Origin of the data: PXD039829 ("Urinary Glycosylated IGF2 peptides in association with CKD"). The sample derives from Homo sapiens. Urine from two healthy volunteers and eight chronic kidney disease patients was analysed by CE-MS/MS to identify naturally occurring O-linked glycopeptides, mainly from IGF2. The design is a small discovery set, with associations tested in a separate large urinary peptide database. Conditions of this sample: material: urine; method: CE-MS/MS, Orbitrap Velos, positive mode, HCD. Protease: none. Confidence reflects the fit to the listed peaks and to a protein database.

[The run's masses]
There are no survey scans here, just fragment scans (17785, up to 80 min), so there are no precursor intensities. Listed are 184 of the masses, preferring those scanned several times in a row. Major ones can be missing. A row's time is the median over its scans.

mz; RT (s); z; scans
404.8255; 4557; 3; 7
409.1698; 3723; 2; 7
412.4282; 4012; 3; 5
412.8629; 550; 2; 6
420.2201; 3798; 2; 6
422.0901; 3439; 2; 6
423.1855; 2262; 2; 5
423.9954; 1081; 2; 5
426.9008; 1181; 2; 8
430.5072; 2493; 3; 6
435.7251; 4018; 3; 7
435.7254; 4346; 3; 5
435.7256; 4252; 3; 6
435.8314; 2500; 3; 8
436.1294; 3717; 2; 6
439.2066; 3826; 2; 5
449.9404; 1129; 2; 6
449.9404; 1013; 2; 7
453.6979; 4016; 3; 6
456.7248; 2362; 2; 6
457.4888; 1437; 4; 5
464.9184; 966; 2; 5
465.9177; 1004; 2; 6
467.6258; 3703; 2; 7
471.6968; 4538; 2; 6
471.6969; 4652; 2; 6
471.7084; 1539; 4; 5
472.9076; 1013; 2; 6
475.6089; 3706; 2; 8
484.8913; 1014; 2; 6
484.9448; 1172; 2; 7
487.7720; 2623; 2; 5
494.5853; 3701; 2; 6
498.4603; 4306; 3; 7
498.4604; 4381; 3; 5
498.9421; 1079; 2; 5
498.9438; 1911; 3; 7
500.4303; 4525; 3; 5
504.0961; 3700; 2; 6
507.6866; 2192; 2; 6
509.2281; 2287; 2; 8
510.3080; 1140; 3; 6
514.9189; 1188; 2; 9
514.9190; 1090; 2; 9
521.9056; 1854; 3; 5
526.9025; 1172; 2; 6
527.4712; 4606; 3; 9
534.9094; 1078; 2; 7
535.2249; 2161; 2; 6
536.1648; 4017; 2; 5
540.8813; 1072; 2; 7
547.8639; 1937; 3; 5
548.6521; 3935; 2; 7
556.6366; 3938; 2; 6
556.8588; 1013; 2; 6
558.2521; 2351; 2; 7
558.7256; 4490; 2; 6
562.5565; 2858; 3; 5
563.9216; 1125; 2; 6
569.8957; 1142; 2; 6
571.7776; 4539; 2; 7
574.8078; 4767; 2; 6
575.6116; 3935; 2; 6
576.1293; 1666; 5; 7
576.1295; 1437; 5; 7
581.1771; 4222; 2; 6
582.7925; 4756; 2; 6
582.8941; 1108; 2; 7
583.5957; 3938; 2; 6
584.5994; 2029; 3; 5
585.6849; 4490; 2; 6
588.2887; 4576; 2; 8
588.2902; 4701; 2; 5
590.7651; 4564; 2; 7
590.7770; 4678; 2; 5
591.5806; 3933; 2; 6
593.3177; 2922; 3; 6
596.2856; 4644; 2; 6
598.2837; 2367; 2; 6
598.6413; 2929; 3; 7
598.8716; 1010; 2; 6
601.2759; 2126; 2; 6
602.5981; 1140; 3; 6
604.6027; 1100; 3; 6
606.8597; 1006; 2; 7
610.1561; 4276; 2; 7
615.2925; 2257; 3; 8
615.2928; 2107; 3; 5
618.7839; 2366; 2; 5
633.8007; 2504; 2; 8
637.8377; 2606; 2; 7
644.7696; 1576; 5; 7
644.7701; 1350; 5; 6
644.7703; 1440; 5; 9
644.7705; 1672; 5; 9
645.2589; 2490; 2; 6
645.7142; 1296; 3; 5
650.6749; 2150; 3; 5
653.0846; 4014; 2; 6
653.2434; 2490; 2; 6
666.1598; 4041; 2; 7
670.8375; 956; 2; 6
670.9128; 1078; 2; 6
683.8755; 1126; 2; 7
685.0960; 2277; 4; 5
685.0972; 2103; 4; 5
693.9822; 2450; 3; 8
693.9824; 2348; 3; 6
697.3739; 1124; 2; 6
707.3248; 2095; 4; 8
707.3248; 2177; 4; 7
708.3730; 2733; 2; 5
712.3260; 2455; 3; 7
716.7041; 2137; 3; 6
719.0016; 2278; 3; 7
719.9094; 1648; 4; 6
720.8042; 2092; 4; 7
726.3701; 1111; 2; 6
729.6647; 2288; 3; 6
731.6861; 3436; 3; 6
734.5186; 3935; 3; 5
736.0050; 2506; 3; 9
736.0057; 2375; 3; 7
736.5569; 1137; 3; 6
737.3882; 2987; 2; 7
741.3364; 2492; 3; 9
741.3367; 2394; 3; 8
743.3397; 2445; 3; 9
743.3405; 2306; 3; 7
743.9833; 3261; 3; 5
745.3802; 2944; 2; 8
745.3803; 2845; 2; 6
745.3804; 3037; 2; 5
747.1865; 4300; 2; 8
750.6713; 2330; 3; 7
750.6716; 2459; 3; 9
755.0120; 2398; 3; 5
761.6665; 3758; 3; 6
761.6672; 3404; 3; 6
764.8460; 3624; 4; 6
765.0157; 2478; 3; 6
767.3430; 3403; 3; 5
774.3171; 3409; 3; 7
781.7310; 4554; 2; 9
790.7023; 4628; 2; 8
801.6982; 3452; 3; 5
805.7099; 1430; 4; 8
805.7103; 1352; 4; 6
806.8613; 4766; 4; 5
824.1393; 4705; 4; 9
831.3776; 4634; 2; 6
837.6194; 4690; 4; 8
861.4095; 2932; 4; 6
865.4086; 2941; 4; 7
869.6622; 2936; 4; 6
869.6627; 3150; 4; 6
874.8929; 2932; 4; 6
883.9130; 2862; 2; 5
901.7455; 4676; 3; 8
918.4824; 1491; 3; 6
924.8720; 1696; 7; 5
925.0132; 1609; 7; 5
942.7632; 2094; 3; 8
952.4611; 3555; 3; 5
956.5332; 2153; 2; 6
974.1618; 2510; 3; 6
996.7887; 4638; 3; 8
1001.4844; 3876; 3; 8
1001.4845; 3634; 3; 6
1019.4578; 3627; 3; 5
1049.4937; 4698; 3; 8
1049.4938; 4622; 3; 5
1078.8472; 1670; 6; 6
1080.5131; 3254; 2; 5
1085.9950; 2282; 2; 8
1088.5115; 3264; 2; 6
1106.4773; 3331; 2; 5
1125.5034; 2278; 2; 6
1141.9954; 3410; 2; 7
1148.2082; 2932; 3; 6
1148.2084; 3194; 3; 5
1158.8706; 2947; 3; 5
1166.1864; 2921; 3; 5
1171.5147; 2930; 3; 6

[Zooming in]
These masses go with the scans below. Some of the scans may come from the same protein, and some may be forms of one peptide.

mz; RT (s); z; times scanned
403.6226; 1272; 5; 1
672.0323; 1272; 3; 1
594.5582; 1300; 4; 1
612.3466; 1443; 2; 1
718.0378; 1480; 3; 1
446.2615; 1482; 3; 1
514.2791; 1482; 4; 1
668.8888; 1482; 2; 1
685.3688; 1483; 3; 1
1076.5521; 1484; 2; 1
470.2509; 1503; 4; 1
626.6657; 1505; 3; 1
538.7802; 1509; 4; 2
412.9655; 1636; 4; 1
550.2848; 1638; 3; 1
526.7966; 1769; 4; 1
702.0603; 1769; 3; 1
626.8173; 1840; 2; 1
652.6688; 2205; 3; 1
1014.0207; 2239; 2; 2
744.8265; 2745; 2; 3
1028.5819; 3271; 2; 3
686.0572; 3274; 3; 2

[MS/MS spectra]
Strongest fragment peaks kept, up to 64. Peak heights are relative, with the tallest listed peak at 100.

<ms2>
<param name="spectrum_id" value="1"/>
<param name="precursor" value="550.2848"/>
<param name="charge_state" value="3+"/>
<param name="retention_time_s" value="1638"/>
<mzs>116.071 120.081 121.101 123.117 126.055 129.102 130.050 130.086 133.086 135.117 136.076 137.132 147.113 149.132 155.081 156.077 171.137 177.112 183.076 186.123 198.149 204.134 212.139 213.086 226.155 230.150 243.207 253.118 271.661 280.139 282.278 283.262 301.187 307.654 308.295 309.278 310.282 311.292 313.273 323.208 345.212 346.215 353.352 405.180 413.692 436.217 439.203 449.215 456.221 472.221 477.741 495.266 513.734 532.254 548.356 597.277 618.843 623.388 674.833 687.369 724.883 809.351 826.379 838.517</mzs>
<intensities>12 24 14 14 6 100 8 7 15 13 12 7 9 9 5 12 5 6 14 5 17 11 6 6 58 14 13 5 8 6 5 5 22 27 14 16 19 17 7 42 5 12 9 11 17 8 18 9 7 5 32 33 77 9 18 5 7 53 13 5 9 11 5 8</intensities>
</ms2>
Peptide candidates:
1. (ac)-SAPDEGRRDPPKPKG (confidence 99%)
Protein: Perilipin-4 (PLIN4, Q96Q06)
Fragment matches: 513.734 = b9 2+, 623.388 = y6, 323.208 = internal PPK, 301.187 = y3, 548.356 = internal PPKPK, 183.076 = b2-H2O, 674.833 = b12 2+, 204.134 = y2, 724.883 = y13 2+, 130.050 = b1, 618.843 = y11 2+, 456.221 = b8 2+, 186.123 = y2-H2O

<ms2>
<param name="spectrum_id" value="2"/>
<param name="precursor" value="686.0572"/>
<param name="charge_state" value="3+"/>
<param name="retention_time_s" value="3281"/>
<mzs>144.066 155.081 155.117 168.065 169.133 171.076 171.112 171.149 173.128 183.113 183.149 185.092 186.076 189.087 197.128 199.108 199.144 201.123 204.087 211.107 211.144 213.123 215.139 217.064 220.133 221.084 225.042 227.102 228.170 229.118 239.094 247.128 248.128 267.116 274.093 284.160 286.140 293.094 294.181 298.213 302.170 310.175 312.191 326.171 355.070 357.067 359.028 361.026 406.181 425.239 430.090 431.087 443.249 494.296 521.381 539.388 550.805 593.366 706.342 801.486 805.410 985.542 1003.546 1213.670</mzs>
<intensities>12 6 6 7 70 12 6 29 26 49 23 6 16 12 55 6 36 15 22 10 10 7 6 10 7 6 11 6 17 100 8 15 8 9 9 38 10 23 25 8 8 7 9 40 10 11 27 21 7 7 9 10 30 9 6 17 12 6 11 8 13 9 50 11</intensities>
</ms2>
Peptide candidates:
1. VVVKLFDSDPITVTVPVEV (confidence 99%)
Protein: Clusterin (CLU, P10909)
Fragment matches: 229.118 = y2-H2O, 1003.546 = b9, 326.171 = internal DPI, 284.160 = internal TVT-H2O, 199.144 = b2, 443.249 = y4, 171.149 = a2, 294.181 = internal PIT-H2O, 539.388 = b5, 247.128 = y2, 550.805 = b10 2+, 1213.670 = b11, 312.191 = internal PIT, 985.542 = b9-H2O, 298.213 = b3, 801.486 = b7, 302.170 = internal TVT, 425.239 = y4-H2O, 521.381 = b5-H2O

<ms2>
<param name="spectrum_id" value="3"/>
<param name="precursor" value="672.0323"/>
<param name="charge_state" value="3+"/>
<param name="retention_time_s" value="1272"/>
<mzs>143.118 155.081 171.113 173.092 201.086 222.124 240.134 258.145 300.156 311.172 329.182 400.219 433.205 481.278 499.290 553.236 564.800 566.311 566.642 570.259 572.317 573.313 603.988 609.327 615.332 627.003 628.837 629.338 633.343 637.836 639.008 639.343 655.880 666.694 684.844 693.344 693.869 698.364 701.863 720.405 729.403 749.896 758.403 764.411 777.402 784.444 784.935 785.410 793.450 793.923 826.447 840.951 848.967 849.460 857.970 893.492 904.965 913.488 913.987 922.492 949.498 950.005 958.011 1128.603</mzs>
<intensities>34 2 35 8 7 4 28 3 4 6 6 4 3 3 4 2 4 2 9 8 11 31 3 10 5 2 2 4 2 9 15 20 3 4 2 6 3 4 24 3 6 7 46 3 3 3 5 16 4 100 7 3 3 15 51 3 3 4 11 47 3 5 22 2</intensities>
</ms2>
Peptide candidates:
1. VAEKALQEYRKKHREE (confidence 99%)
Protein: Clusterin (CLU, P10909)
Fragment matches: 793.923 = y12 2+, 857.970 = y13 2+, 922.492 = y14 2+, 758.403 = y11 2+, 171.113 = b2, 143.118 = a2, 573.313 = y8 2+, 240.134 = internal EK-H2O, 701.863 = y10 2+, 958.011 = y15 2+, 639.343 = y15 3+ 13C, 785.410 = y12-NH3 2+, 639.008 = y15 3+, 849.460 = y13-NH3 2+, 913.987 = y14-NH3 2+, 572.317 = y13 3+, 637.836 = y9 2+, 173.092 = internal AE-CO, 570.259 = y4, 826.447 = y6, 201.086 = internal AE, 749.896 = y11-NH3 2+, 693.344 = y10-NH3 2+, 329.182 = internal AEK, 311.172 = internal AEK-H2O, 615.332 = y14 3+, 950.005 = y15-NH3 2+ 13C, 300.156 = b3, 698.364 = y5, 499.290 = b5, 913.488 = y14-H2O 2+, 400.219 = internal AEKA, 564.800 = y8-NH3 2+, 433.205 = y3, 949.498 = y15-NH3 2+, 848.967 = y13-H2O 2+, 258.145 = internal EK, 481.278 = b5-H2O, 553.236 = y4-NH3

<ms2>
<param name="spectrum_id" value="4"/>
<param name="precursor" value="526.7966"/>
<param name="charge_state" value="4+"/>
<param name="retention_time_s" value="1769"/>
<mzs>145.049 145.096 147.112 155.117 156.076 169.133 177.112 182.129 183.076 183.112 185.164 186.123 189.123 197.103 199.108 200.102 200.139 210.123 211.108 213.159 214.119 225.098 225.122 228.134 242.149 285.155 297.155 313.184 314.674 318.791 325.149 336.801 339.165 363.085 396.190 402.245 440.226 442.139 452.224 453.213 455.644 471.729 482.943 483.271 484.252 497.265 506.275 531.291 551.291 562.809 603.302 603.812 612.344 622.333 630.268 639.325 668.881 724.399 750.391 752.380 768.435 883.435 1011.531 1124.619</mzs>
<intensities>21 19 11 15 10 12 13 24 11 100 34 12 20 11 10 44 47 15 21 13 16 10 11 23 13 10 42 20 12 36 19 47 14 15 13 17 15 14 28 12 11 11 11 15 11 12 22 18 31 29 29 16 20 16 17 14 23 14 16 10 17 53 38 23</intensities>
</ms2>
Peptide candidates:
1. QVQGGVAQLVIKGARDSHAGL (confidence 90%)
Protein: Secreted and transmembrane protein 1 (SECTM1, Q8WVN6)
Fragment matches: 883.435 = y9, 200.139 = a2, 1011.531 = y10, 551.291 = b6-H2O, 562.809 = y11 2+, 452.224 = b5-H2O, 1124.619 = y11, 228.134 = b2, 668.881 = y13 2+, 506.275 = y10 2+, 211.108 = b2-NH3, 189.123 = y2, 612.344 = y12 2+, 313.184 = internal AQL, 768.435 = y15 2+, 214.119 = internal GGV, 622.333 = b7-H2O, 750.391 = b8-H2O, 210.123 = b2-H2O, 724.399 = y14-NH3 2+, 339.165 = b3-NH3, 396.190 = b4-NH3, 242.149 = y3-H2O, 497.265 = y10-H2O 2+, 453.213 = b5-NH3, 484.252 = y5, 285.155 = internal VQG

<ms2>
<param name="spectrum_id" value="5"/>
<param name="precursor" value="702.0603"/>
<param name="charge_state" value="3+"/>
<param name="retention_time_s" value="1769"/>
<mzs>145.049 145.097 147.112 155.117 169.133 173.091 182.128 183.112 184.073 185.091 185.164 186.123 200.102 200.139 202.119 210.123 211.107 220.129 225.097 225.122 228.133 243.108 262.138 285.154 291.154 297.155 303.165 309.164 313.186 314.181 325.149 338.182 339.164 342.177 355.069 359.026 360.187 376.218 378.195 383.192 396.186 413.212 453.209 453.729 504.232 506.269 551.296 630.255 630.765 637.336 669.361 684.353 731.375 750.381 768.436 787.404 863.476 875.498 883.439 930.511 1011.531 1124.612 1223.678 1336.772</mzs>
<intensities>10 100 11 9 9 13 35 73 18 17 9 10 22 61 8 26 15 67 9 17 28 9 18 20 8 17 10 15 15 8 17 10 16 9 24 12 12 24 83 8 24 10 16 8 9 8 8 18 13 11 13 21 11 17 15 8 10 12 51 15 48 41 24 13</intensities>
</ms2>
Same neutral mass as scan 4, at another charge and at about the same time. Shared peaks include that scan's b2, y9, y10, y10 2+, y11 and y15 2+.
Peptide candidates:
1. QVQGGVAQLVIKGARDSHAGL (confidence 90%)
Protein: Secreted and transmembrane protein 1 (SECTM1, Q8WVN6)
Fragment matches: 378.195 = y7 2+, 200.139 = a2, 883.439 = y9, 1011.531 = y10, 1124.612 = y11, 228.133 = b2, 210.123 = b2-H2O, 1223.678 = y12, 396.186 = b4-NH3, 200.102 = internal AQ, 285.154 = internal VQG, 750.381 = b8-H2O, 453.209 = b5-NH3, 339.164 = b3-NH3, 211.107 = b2-NH3, 768.436 = y15 2+, 313.186 = internal AQL, 930.511 = y19-NH3 2+, 1336.772 = y13, 863.476 = b9-H2O, 413.212 = b4, 338.182 = b3-H2O, 186.123 = internal KG, 243.108 = internal QGG, 225.097 = internal SH, 342.177 = internal VQGG, 551.296 = b6-H2O, 506.269 = y10 2+

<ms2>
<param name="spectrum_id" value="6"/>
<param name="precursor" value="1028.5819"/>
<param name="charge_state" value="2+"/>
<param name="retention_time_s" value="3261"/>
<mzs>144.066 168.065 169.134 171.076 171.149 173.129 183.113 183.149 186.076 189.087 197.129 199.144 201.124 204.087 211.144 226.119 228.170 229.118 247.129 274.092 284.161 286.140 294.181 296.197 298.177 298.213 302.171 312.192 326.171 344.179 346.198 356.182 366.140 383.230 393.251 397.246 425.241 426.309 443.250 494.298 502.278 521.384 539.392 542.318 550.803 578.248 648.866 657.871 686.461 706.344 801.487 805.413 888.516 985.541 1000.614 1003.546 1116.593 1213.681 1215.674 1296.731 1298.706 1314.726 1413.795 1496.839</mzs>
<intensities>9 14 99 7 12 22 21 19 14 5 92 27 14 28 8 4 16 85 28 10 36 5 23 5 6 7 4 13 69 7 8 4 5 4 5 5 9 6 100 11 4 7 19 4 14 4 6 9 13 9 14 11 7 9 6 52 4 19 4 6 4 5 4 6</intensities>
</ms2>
Same neutral mass as scan 2, at another charge and at about the same time. The peaks in common include that scan's b3, b5, b7, b9, b10 2+, b11, y2 and y4.
Peptide candidates:
1. VVVKLFDSDPITVTVPVEV (confidence 99%)
Protein: Clusterin (CLU, P10909)
Fragment matches: 443.250 = y4, 169.134 = internal VP-CO, 197.129 = internal VP, 229.118 = y2-H2O, 326.171 = internal DPI, 1003.546 = b9, 284.161 = internal TVT-H2O, 247.129 = y2, 199.144 = b2, 294.181 = internal PIT-H2O, 173.129 = internal TV-CO, 183.113 = internal TV-H2O, 183.149 = internal PI-CO, 1213.681 = b11, 539.392 = b5, 228.170 = internal VK, 550.803 = b10 2+, 801.487 = b7, 201.124 = internal TV, 312.192 = internal PIT, 686.461 = b6, 171.149 = a2, 425.241 = y4-H2O, 657.871 = b12 2+, 985.541 = b9-H2O, 346.198 = y3, 211.144 = internal PI, 888.516 = b8, 298.213 = b3, 521.384 = b5-H2O, 1296.731 = b12-H2O, 426.309 = b4, 298.177 = internal TVP, 1496.839 = b14-H2O, 648.866 = b12-H2O 2+, 397.246 = internal VTVP, 296.197 = internal VPV, 1314.726 = b12, 542.318 = y5, 302.171 = internal TVT, 1413.795 = b13, 502.278 = b9 2+

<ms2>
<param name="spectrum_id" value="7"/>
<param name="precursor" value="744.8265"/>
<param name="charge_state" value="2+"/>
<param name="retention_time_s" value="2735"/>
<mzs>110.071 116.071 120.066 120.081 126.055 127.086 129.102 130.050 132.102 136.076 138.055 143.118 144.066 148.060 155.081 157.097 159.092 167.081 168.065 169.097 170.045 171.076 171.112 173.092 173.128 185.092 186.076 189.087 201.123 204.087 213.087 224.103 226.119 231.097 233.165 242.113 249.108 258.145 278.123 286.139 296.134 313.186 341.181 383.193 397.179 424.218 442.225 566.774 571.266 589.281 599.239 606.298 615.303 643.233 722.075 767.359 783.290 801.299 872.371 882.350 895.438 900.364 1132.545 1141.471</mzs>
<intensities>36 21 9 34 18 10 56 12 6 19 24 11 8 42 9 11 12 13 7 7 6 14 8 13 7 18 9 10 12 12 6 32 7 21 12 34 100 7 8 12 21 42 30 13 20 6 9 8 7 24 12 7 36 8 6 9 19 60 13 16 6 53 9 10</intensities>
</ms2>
Peptide candidates:
1. ASHTSDSDVPSGVTE (confidence 99%)
Protein: Clusterin (CLU, P10909)
Fragment matches: 249.108 = y2, 801.299 = b8, 900.364 = b9, 148.060 = y1, 110.071 = imm. H, 242.113 = internal PSG, 224.103 = internal PSG-H2O, 341.181 = internal VPSG, 589.281 = y6, 231.097 = y2-H2O, 296.134 = b3, 397.179 = b4, 783.290 = b8-H2O, 882.350 = b9-H2O, 872.371 = a9, 599.239 = b6, 130.050 = y1-H2O, 1141.471 = b12, 442.225 = internal PSGVT, 278.123 = b3-H2O, 258.145 = internal GVT, 571.266 = y6-H2O

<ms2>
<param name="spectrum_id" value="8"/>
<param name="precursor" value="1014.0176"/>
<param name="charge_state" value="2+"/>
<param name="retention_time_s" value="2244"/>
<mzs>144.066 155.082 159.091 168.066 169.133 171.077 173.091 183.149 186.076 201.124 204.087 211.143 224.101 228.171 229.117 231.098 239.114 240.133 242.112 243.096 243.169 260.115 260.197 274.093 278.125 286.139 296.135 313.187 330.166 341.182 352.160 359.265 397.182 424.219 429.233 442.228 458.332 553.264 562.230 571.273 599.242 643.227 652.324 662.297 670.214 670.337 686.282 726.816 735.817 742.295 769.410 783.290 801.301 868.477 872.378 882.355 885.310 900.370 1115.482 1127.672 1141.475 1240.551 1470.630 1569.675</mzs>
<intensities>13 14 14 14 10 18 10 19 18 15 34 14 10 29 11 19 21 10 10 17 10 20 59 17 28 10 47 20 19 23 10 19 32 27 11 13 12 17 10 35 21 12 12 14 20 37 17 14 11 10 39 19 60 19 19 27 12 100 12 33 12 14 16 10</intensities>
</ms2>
Against scan 7, the neutral mass is about 538.38 Da heavier. The peaks in common include that scan's b3, b4, b6, b8, b9 and b12. Shifted by that mass: scan 7's y6 to 1127.672 (y11 here).
Peptide candidates:
1. ASHTSDSDVPSGVTEVVVKL (confidence 99%)
Protein: Clusterin (CLU, P10909)
Fragment matches: 900.370 = b9, 801.301 = b8, 260.197 = y2, 296.135 = b3, 571.273 = internal PSGVTE, 1127.672 = y11, 397.182 = b4, 228.171 = internal VK, 278.125 = b3-H2O, 882.355 = b9-H2O, 341.182 = internal VPSG, 599.242 = b6, 239.114 = internal HT, 330.166 = internal VTE, 872.378 = a9, 231.098 = internal TE, 359.265 = y3, 783.290 = b8-H2O, 1470.630 = b15, 201.124 = internal VT, 726.816 = b15-H2O 2+, 1240.551 = b13, 662.297 = b14-H2O 2+, 442.228 = internal PSGVT, 458.332 = y4, 1141.475 = b12, 429.233 = internal VTEV, 229.117 = internal EV, 735.817 = b15 2+, 562.230 = b12-H2O 2+, 242.112 = internal PSG, 224.101 = internal PSG-H2O, 243.169 = y2-NH3

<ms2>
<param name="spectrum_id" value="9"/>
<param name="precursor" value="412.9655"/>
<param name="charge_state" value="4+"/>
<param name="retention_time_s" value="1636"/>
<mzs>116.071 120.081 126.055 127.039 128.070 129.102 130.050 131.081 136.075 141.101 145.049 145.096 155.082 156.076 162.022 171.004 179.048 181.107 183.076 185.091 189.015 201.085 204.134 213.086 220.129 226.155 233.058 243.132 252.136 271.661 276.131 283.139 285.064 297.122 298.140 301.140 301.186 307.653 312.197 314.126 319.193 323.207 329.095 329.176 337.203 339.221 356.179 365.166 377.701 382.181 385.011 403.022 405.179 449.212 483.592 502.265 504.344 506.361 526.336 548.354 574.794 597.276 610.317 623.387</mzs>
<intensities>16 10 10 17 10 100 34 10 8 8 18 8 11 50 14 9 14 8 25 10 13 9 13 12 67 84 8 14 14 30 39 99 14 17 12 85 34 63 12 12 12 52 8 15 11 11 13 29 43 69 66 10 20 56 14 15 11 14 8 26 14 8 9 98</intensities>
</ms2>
Same neutral mass as scan 1, in a different charge state and at about the same time. The peaks in common include that scan's b1, y2, y3 and y6.
Peptide candidates:
1. (ac)-SAPDEGRRDPPKPKG (confidence 99%)
Protein: Perilipin-4 (PLIN4, Q96Q06)
Fragment matches: 623.387 = y6, 301.186 = y3, 130.050 = b1, 183.076 = b2-H2O, 483.592 = y13 3+, 204.134 = y2, 312.197 = y6 2+, 298.140 = b3, 201.085 = b2, 526.336 = y5

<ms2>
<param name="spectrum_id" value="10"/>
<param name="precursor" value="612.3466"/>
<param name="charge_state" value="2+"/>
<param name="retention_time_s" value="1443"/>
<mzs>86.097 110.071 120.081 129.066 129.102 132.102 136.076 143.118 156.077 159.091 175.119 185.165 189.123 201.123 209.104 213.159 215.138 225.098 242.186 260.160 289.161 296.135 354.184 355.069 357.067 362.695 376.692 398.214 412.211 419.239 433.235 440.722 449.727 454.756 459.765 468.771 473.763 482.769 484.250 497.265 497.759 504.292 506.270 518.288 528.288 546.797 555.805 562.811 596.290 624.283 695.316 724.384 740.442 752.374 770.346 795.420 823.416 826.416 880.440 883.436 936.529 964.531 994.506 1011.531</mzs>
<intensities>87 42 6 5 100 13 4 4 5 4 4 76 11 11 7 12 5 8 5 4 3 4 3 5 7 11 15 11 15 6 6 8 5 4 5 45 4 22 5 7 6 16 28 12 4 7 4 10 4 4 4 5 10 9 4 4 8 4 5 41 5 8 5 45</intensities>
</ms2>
Against scan 4, the neutral mass is about 880.48 Da lighter. Recurring here: that scan's y2, y5, y9, y10, y10 2+ and y11 2+.
Peptide candidates:
1. VIKGARDSHAGL (confidence 99%)
Protein: Secreted and transmembrane protein 1 (SECTM1, Q8WVN6)
Fragment matches: 86.097 = imm. L/I, 185.165 = a2, 1011.531 = y10, 110.071 = imm. H, 883.436 = y9, 506.270 = y10 2+, 482.769 = b9 2+, 132.102 = y1, 518.288 = b10 2+, 213.159 = b2, 189.123 = y2, 562.811 = y11 2+, 740.442 = b7, 225.098 = internal SH, 964.531 = b9, 497.265 = y10-H2O 2+, 546.797 = b11 2+, 209.104 = internal HA, 497.759 = y10-NH3 2+, 129.066 = internal GA, 242.186 = internal IK, 484.250 = y5, 994.506 = y10-NH3, 296.135 = internal SHA, 473.763 = b9-H2O 2+, 826.416 = y8, 260.160 = y3

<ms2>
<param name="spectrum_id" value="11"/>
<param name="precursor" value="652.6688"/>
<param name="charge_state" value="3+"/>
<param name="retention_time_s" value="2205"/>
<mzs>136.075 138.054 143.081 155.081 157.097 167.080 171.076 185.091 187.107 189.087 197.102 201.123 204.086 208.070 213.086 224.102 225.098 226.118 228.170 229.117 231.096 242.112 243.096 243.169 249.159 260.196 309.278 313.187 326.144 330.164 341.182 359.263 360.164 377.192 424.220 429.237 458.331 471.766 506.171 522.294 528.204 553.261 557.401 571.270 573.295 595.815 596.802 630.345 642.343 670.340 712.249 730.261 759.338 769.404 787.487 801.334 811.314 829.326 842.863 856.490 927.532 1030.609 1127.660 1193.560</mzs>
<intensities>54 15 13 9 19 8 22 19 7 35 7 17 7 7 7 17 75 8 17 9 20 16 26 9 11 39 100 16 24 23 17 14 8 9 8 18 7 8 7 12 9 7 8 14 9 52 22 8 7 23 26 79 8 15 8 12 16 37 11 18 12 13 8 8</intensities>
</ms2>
Relative to scan 8, this peptide measures about 71.04 Da lighter. Shared peaks include that scan's y2, y3, y4 and y11. Moved by the same mass: that scan's b3 to 225.098 (b2 here), b4 to 326.144 (b3 here), b6 to 528.204 (b5 here), b8 to 730.261 (b7 here), b9 to 829.326 (b8 here).
Peptide candidates:
1. SHTSDSDVPSGVTEVVVKL (confidence 99%)
Protein: Clusterin (CLU, P10909)
Fragment matches: 730.261 = b7, 225.098 = b2, 260.196 = y2, 829.326 = b8, 712.249 = b7-H2O, 326.144 = b3, 330.164 = internal VTE, 224.102 = internal PSG-H2O, 341.182 = internal VPSG, 811.314 = b8-H2O, 242.112 = internal PSG, 571.270 = internal PSGVTE, 359.263 = y3, 1030.609 = y10, 801.334 = a8, 243.169 = y2-NH3, 528.204 = b5, 787.487 = y7, 557.401 = y5, 1127.660 = y11, 458.331 = y4, 197.102 = a2

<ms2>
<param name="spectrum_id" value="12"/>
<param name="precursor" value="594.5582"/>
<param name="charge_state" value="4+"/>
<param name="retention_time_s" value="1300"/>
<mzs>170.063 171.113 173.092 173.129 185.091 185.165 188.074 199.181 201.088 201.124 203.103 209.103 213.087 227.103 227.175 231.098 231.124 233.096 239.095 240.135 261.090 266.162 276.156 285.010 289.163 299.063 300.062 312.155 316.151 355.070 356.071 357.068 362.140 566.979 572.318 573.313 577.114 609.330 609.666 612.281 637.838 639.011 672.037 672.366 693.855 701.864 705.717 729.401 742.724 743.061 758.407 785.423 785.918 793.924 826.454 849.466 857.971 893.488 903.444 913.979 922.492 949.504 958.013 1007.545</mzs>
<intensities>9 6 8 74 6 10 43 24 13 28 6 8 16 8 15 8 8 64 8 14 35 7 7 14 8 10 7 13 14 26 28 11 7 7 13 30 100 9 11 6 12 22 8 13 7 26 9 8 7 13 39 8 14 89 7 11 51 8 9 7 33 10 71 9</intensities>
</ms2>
Compared with scan 3, the neutral mass is about 361.13 Da heavier. The peaks in common include that scan's y10 2+, y11 2+, y12 2+, y13 2+, y13 3+, y14 2+, y15 2+ and y15 3+.
Peptide candidates:
1. METVAEKALQEYRKKHREE (confidence 99%)
Protein: Clusterin (CLU, P10909)
Fragment matches: 793.924 = y12 2+, 173.129 = internal TV-CO, 958.013 = y15 2+, 233.096 = a2, 857.971 = y13 2+, 758.407 = y11 2+, 261.090 = b2, 922.492 = y14 2+, 573.313 = y8 2+, 201.124 = internal TV, 701.864 = y10 2+, 639.011 = y15 3+, 213.087 = internal ET-H2O, 572.318 = y13 3+, 672.366 = y16 3+ 13C, 201.088 = internal AE, 637.838 = y9 2+, 849.466 = y13-NH3 2+, 949.504 = y15-NH3 2+, 1007.545 = y16 2+, 705.717 = y17 3+, 231.098 = internal ET, 672.037 = y16 3+, 173.092 = internal AE-CO, 362.140 = b3, 276.156 = y6 3+, 913.979 = y14-NH3 2+, 826.454 = y6, 266.162 = internal KH, 171.113 = internal VA, 203.103 = internal ET-CO

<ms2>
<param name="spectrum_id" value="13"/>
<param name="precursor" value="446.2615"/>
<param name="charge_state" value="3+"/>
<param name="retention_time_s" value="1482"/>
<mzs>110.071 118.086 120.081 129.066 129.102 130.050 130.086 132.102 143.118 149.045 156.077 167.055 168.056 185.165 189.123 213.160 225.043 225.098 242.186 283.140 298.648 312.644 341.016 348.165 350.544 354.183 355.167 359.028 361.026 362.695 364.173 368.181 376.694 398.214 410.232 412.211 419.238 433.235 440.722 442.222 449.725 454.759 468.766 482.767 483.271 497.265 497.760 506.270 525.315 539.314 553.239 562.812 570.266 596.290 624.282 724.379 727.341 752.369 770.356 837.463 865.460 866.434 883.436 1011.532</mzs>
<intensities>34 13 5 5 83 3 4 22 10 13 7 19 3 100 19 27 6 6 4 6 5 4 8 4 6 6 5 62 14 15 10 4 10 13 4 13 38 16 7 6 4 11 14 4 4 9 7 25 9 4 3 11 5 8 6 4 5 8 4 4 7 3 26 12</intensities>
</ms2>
Compared with scan 10, this peptide measures about 113.08 Da heavier. Recurring here: scan 10's y1, y2, y9, y10, y10 2+ and y11 2+. Moved by the same mass, divided by the ion's charge: that scan's b9 2+ to 539.314 (b10 2+ here).
Peptide candidates:
1. LVIKGARDSHAGL (confidence 99%)
Protein: Secreted and transmembrane protein 1 (SECTM1, Q8WVN6)
Fragment matches: 185.165 = a2, 110.071 = imm. H, 213.160 = b2, 883.436 = y9, 506.270 = y10 2+, 132.102 = y1, 189.123 = y2, 1011.532 = y10, 562.812 = y11 2+, 497.265 = y10-H2O 2+, 497.760 = y10-NH3 2+, 442.222 = y9 2+, 539.314 = b10 2+

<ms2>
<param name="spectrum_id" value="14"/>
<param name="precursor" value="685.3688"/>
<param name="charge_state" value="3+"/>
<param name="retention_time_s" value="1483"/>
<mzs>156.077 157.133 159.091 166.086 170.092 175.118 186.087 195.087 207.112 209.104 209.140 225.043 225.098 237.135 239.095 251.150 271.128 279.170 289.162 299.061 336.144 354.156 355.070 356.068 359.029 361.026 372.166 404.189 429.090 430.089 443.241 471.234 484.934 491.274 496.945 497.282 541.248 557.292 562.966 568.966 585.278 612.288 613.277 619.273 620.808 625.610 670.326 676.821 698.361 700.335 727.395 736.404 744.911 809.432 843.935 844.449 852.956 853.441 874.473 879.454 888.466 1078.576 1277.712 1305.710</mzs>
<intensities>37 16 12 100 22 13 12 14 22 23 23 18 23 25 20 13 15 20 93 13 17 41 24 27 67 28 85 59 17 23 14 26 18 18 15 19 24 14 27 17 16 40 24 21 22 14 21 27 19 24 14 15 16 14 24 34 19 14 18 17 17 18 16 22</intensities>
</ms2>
Peptide candidates:
1. FSHVNIKLRAHGQESAIF (confidence 99%)
Protein: Secreted and transmembrane protein 1 (SECTM1, Q8WVN6)
Fragment matches: 166.086 = y1, 372.166 = b3, 354.156 = b3-H2O, 471.234 = b4, 843.935 = b15-H2O 2+, 207.112 = a2, 279.170 = y2, 852.956 = b15 2+, 698.361 = b6, 879.454 = b16-H2O 2+, 888.466 = b16 2+, 585.278 = b5, 744.911 = b13 2+, 736.404 = b13-NH3 2+, 809.432 = b14 2+, 443.241 = a4

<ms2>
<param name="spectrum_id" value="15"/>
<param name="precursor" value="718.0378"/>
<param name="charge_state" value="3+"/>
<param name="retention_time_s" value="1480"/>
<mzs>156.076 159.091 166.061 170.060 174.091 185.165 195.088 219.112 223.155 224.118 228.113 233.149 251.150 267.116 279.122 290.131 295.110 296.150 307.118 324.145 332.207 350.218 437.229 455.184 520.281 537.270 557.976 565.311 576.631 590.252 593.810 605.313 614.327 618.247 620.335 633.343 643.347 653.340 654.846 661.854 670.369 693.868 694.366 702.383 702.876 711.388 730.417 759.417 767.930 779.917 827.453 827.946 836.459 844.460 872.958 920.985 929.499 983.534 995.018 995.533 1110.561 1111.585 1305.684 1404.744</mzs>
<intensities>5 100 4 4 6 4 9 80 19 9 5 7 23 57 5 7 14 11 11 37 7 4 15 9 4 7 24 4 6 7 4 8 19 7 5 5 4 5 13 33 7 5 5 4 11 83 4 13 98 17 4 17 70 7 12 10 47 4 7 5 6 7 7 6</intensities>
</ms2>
Peptide candidates:
1. YMWHLVGHQRNNRQVTL (confidence 99%)
Protein: Secreted and transmembrane protein 1 (SECTM1, Q8WVN6)
Fragment matches: 159.091 = imm. W, 767.930 = y13 2+, 711.388 = y12 2+, 836.459 = y14 2+, 267.116 = a2, 929.499 = y15 2+, 324.145 = internal WH, 661.854 = y11 2+, 557.976 = y14 3+, 251.150 = internal HL, 223.155 = internal HL-CO, 827.946 = y14-NH3 2+, 437.229 = internal WHL, 295.110 = b2, 759.417 = y13-NH3 2+, 702.876 = y12-NH3 2+, 296.150 = internal WH-CO, 920.985 = y15-NH3 2+, 455.184 = internal MWH, 195.088 = internal GH, 1111.585 = y9-NH3, 995.018 = y16 2+, 1305.684 = y11-NH3, 590.252 = a4, 233.149 = y2, 618.247 = b4, 844.460 = y7, 1404.744 = y12-NH3, 653.340 = y11-NH3 2+, 633.343 = y10 2+, 350.218 = internal HLV, 702.383 = y12-H2O 2+, 983.534 = y8-NH3, 730.417 = y6

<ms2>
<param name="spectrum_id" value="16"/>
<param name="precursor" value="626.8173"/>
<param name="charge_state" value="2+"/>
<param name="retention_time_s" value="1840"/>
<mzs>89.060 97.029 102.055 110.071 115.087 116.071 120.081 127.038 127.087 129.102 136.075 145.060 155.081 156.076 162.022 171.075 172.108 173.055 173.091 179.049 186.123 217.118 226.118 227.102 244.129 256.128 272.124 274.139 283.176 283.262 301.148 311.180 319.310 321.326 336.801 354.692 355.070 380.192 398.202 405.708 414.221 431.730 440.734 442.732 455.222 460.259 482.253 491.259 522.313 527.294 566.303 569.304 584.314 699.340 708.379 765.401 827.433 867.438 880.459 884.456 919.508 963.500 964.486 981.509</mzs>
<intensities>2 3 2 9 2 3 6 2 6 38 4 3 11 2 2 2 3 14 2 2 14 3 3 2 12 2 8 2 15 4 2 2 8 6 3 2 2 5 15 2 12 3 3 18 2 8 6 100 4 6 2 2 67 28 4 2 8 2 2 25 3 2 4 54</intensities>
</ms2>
Peptide candidates:
1. DGVPGKDGPRGPT (confidence 99%)
Protein: Collagen alpha-1(III) chain (COL3A1, P02461)
Fragment matches: 491.259 = y10 2+, 584.314 = y6, 981.509 = y10, 699.340 = y7, 884.456 = y9, 442.732 = y9 2+, 283.176 = internal PGK, 398.202 = internal PGKD, 186.123 = internal GK, 173.055 = b2, 414.221 = y8 2+, 244.129 = a3, 155.081 = internal PG, 272.124 = b3, 827.433 = y8, 527.294 = y5, 127.087 = internal PG-CO, 482.253 = y10-H2O 2+, 964.486 = y10-NH3, 145.060 = a2, 217.118 = y2, 311.180 = internal GPR, 405.708 = y8-NH3 2+, 102.055 = y1-H2O, 455.222 = internal PGKDG, 569.304 = y12 2+, 963.500 = y10-H2O, 301.148 = internal GKD, 256.128 = y3-H2O, 274.139 = y3, 867.438 = y9-NH3, 566.303 = y6-H2O

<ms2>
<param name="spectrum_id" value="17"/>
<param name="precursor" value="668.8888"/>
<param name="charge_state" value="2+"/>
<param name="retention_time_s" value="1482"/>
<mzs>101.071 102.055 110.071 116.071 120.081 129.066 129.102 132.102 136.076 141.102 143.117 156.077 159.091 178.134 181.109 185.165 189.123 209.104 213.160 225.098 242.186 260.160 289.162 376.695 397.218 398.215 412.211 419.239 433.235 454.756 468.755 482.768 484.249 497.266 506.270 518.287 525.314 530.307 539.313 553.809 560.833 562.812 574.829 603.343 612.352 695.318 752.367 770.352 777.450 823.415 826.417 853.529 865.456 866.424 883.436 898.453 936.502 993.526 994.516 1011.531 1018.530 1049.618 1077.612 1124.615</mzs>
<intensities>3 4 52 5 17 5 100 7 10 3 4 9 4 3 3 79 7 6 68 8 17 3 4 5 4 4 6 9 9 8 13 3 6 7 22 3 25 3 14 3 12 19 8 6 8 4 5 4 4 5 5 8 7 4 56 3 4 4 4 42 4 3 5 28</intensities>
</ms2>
The same neutral mass as scan 13, in a different charge state and at about the same time. Recurring here: scan 13's b2, b10 2+, y1, y2, y9, y10, y10 2+ and y11 2+.
Peptide candidates:
1. LVIKGARDSHAGL (confidence 99%)
Protein: Secreted and transmembrane protein 1 (SECTM1, Q8WVN6)
Fragment matches: 185.165 = a2, 213.160 = b2, 883.436 = y9, 110.071 = imm. H, 1011.531 = y10, 1124.615 = y11, 506.270 = y10 2+, 562.812 = y11 2+, 242.186 = internal IK, 539.313 = b10 2+, 574.829 = b11 2+, 612.352 = y12 2+, 853.529 = b8, 225.098 = internal SH, 189.123 = y2, 132.102 = y1, 497.266 = y10-H2O 2+, 209.104 = internal HA, 484.249 = y5, 603.343 = b12 2+, 1077.612 = b10, 129.066 = internal GA, 826.417 = y8, 993.526 = y10-H2O, 397.218 = y4, 260.160 = y3, 1049.618 = a10, 553.809 = y11-H2O 2+, 530.307 = b10-H2O 2+, 101.071 = internal GA-CO, 181.109 = internal HA-CO

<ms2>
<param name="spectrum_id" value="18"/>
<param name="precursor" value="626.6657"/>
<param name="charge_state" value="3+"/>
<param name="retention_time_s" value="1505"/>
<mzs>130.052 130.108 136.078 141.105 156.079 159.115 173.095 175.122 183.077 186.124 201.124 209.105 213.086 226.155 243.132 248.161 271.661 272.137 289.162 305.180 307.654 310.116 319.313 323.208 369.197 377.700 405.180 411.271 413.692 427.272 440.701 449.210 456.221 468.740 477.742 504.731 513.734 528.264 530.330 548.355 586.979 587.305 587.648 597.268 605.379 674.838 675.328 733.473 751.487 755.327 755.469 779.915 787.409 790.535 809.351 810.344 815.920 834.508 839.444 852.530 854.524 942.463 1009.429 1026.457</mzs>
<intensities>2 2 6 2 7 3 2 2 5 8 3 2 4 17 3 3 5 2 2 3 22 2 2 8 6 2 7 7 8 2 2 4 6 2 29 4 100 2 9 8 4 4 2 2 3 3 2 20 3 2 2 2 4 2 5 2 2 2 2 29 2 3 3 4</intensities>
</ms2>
Against scan 9, this peptide measures about 229.14 Da heavier. Shared peaks include that scan's b1. Shifted by that mass: that scan's y3 to 530.330 (y5 here), y5 to 755.469 (y7 here), y6 to 852.530 (y8 here).
Peptide candidates:
1. (ac)-SAPDEGRRDPPKPKGKT (confidence 99%)
Protein: Perilipin-4 (PLIN4, Q96Q06)
Fragment matches: 513.734 = b9 2+, 852.530 = y8, 226.155 = internal PK, 530.330 = y5, 186.124 = internal KG, 548.355 = internal PPKPK, 323.208 = internal PPK, 411.271 = internal KPKG, 456.221 = b8 2+, 183.077 = b2-H2O, 504.731 = b9-H2O 2+, 787.409 = b14 2+, 1026.457 = b9, 213.086 = internal PD, 605.379 = internal PPKPKG, 1009.429 = b9-NH3, 674.838 = b12 2+, 305.180 = y3, 248.161 = y2, 815.920 = b15 2+, 272.137 = internal RD, 755.469 = y7, 130.052 = b1, 834.508 = y8-H2O, 173.095 = a2, 839.444 = y15 2+, 755.327 = b7

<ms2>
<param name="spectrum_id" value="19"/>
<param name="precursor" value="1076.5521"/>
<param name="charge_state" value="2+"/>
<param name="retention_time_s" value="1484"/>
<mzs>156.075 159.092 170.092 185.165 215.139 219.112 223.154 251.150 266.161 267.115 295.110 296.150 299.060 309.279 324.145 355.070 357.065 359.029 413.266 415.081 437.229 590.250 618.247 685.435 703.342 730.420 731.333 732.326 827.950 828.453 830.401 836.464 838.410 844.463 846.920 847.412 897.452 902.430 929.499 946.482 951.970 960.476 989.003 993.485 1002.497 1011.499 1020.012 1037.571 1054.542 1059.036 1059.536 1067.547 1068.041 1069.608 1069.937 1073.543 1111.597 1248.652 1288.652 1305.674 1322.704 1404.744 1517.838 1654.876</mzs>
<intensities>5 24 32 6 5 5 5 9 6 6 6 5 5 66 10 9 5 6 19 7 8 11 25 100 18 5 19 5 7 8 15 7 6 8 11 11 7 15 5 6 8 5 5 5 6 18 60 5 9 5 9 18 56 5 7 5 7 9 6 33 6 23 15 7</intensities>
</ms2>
The same neutral mass as scan 15, at another charge and at about the same time. The peaks in common include scan 15's b2, b4, y6, y7, y14 2+ and y15 2+.
Peptide candidates:
1. YMWHLVGHQRNNRQVTL (confidence 99%)
Protein: Secreted and transmembrane protein 1 (SECTM1, Q8WVN6)
Fragment matches: 1068.041 = precursor-NH3 2+, 1305.674 = y11-NH3, 618.247 = b4, 159.092 = imm. W, 1404.744 = y12-NH3, 731.333 = b5, 1067.547 = precursor-H2O 2+, 703.342 = a5, 830.401 = b6, 1517.838 = y13-NH3, 902.430 = b14-NH3 2+, 846.920 = b13 2+, 590.250 = a4, 324.145 = internal WH, 251.150 = internal HL, 1248.652 = y10-NH3, 951.970 = b15-NH3 2+, 828.453 = y14-NH3 2+ 13C, 437.229 = internal WHL, 844.463 = y7, 1111.597 = y9-NH3, 827.950 = y14-NH3 2+, 836.464 = y14 2+, 1654.876 = y14-NH3, 1322.704 = y11, 1002.497 = b16-NH3 2+, 295.110 = b2, 838.410 = b13-NH3 2+, 267.115 = a2, 960.476 = b15 2+, 223.154 = internal HL-CO, 929.499 = y15 2+, 730.420 = y6, 296.150 = internal WH-CO, 215.139 = y2-H2O

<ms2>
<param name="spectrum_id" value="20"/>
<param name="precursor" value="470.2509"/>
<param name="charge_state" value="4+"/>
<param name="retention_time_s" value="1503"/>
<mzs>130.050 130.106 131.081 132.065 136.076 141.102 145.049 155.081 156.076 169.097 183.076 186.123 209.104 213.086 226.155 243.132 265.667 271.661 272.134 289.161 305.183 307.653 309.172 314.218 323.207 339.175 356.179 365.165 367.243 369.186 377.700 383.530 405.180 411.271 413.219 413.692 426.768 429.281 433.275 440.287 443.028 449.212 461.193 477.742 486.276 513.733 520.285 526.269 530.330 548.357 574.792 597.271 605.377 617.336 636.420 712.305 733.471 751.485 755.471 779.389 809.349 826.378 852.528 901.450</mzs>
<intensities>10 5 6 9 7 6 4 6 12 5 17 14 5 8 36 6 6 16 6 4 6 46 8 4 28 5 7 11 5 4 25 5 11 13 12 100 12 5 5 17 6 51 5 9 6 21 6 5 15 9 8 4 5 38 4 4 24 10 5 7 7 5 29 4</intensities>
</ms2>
Same neutral mass as scan 18, in a different charge state and at about the same time. Recurring here: scan 18's b1, b9 2+, y3, y5, y7 and y8.
Peptide candidates:
1. (ac)-SAPDEGRRDPPKPKGKT (confidence 90%)
Protein: Perilipin-4 (PLIN4, Q96Q06)
Fragment matches: 852.528 = y8, 513.733 = b9 2+, 183.076 = b2-H2O, 530.330 = y5, 426.768 = y8 2+, 130.050 = b1, 305.183 = y3, 265.667 = y5 2+, 433.275 = y4, 755.471 = y7

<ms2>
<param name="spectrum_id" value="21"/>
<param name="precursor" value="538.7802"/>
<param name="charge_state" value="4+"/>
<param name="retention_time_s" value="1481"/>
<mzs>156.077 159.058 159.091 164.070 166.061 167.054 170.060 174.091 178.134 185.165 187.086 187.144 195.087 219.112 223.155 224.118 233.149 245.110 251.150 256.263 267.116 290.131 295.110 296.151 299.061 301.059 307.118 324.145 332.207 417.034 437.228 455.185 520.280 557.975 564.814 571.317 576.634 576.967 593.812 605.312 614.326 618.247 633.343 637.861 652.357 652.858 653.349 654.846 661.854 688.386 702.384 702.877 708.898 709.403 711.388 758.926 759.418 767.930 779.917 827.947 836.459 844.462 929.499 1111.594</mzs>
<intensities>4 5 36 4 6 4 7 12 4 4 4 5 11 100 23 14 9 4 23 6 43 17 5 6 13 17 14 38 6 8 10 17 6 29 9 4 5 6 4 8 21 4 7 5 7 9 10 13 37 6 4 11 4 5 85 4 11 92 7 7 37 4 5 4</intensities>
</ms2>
The same neutral mass as scan 15, at another charge and at about the same time. The peaks in common include that scan's y7, y10 2+, y11 2+, y12 2+, y13 2+, y14 2+, y14 3+ and y15 2+.
Peptide candidates:
1. YMWHLVGHQRNNRQVTL (confidence 99%)
Protein: Secreted and transmembrane protein 1 (SECTM1, Q8WVN6)
Fragment matches: 767.930 = y13 2+, 711.388 = y12 2+, 267.116 = a2, 324.145 = internal WH, 836.459 = y14 2+, 661.854 = y11 2+, 159.091 = imm. W, 557.975 = y14 3+, 251.150 = internal HL, 223.155 = internal HL-CO, 455.185 = internal MWH, 195.087 = internal GH, 759.418 = y13-NH3 2+, 702.877 = y12-NH3 2+, 437.228 = internal WHL, 233.149 = y2, 564.814 = y9 2+, 633.343 = y10 2+, 827.947 = y14-NH3 2+, 296.151 = internal WH-CO, 929.499 = y15 2+, 295.110 = b2, 702.384 = y12-H2O 2+, 618.247 = b4, 1111.594 = y9-NH3, 844.462 = y7, 758.926 = y13-H2O 2+

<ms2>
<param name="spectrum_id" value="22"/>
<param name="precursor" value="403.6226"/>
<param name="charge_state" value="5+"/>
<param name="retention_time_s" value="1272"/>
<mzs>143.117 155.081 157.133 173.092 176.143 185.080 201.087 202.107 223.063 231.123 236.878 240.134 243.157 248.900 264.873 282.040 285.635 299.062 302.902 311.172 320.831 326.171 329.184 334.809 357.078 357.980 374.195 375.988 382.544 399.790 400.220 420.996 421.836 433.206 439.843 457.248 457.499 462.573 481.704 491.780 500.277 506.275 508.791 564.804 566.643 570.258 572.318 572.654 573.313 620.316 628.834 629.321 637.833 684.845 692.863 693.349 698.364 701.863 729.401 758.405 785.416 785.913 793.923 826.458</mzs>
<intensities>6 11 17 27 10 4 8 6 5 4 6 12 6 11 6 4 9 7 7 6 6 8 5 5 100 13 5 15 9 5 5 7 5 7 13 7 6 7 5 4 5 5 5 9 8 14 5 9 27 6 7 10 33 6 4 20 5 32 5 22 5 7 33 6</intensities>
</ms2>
The same neutral mass as scan 3, at another charge and at about the same time. Shared peaks include scan 3's y5, y6, y8 2+, y9 2+, y10 2+, y11 2+, y12 2+ and y13 3+.
Peptide candidates:
1. VAEKALQEYRKKHREE (confidence 99%)
Protein: Clusterin (CLU, P10909)
Fragment matches: 793.923 = y12 2+, 637.833 = y9 2+, 701.863 = y10 2+, 573.313 = y8 2+, 758.405 = y11 2+, 693.349 = y10-NH3 2+, 570.258 = y4, 629.321 = y9-NH3 2+, 564.804 = y8-NH3 2+, 382.544 = y8 3+, 285.635 = y4 2+, 572.654 = y13 3+ 13C, 433.206 = y3, 785.913 = y12-NH3 2+ 13C, 628.834 = y9-H2O 2+, 143.117 = a2, 826.458 = y6, 311.172 = internal AEK-H2O, 785.416 = y12-NH3 2+, 572.318 = y13 3+, 400.220 = precursor-NH3 5+, 698.364 = y5, 329.184 = internal AEK, 692.863 = y10-H2O 2+, 491.780 = y7 2+

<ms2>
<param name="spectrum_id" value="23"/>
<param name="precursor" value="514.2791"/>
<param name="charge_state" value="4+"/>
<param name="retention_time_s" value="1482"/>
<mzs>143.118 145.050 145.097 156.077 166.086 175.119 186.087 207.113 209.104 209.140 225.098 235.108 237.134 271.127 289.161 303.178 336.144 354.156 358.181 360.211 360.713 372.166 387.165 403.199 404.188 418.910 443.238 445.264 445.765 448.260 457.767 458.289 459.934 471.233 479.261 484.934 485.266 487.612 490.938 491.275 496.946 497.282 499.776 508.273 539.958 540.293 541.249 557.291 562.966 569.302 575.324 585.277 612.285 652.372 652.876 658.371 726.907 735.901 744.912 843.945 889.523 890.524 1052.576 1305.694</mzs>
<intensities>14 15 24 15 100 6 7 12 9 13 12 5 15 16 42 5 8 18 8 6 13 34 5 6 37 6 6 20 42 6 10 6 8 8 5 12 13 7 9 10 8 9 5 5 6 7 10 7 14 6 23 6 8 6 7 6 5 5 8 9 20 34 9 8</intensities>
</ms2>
Same neutral mass as scan 14, in a different charge state and at about the same time. The peaks in common include that scan's b3, b4, b5, b13 2+ and y1.
Peptide candidates:
1. FSHVNIKLRAHGQESAIF (confidence 90%)
Protein: Secreted and transmembrane protein 1 (SECTM1, Q8WVN6)
Fragment matches: 166.086 = y1, 372.166 = b3, 354.156 = b3-H2O, 207.113 = a2, 843.945 = b15-H2O 2+, 497.282 = b13 3+ 13C, 496.946 = b13 3+, 744.912 = b13 2+, 471.233 = b4, 540.293 = b14 3+ 13C, 652.876 = b11 2+ 13C, 585.277 = b5, 539.958 = b14 3+, 652.372 = b11 2+, 443.238 = a4, 735.901 = b13-H2O 2+, 235.108 = b2, 726.907 = y13-NH3 2+

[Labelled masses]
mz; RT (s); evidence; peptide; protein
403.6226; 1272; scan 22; VAEKALQEYRKKHREE; CLU
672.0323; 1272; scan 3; VAEKALQEYRKKHREE; CLU
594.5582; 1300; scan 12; METVAEKALQEYRKKHREE; CLU
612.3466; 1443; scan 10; VIKGARDSHAGL; SECTM1
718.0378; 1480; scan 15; YMWHLVGHQRNNRQVTL; SECTM1
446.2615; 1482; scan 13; LVIKGARDSHAGL; SECTM1
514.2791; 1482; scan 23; FSHVNIKLRAHGQESAIF; SECTM1
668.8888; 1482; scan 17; LVIKGARDSHAGL; SECTM1
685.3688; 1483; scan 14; FSHVNIKLRAHGQESAIF; SECTM1
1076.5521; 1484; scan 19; YMWHLVGHQRNNRQVTL; SECTM1
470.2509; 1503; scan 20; (ac)-SAPDEGRRDPPKPKGKT; PLIN4
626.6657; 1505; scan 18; (ac)-SAPDEGRRDPPKPKGKT; PLIN4
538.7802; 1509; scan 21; YMWHLVGHQRNNRQVTL; SECTM1
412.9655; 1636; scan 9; (ac)-SAPDEGRRDPPKPKG; PLIN4
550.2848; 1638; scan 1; (ac)-SAPDEGRRDPPKPKG; PLIN4
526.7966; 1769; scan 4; QVQGGVAQLVIKGARDSHAGL; SECTM1
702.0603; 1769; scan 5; QVQGGVAQLVIKGARDSHAGL; SECTM1
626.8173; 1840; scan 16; DGVPGKDGPRGPT; COL3A1
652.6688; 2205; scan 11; SHTSDSDVPSGVTEVVVKL; CLU
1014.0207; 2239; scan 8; ASHTSDSDVPSGVTEVVVKL; CLU
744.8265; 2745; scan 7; ASHTSDSDVPSGVTE; CLU
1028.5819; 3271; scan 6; VVVKLFDSDPITVTVPVEV; CLU
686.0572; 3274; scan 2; VVVKLFDSDPITVTVPVEV; CLU

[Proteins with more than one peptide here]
- Scans 1, 9, 18 and 20: 2 peptides of Perilipin-4 (PLIN4, Q96Q06). These scans cover residues 2-18 of its 1371 residues.
- Scans 2, 3, 6, 7, 8, 11, 12 and 22: 6 peptides of Clusterin (CLU, P10909). These scans cover residues 390-423 and 431-449 of its 449 residues.
- Scans 4, 5, 10, 13, 14, 15, 17, 19, 21 and 23: 5 peptides of Secreted and transmembrane protein 1 (SECTM1, Q8WVN6). These scans cover residues 61-78 and 94-131 of its 248 residues.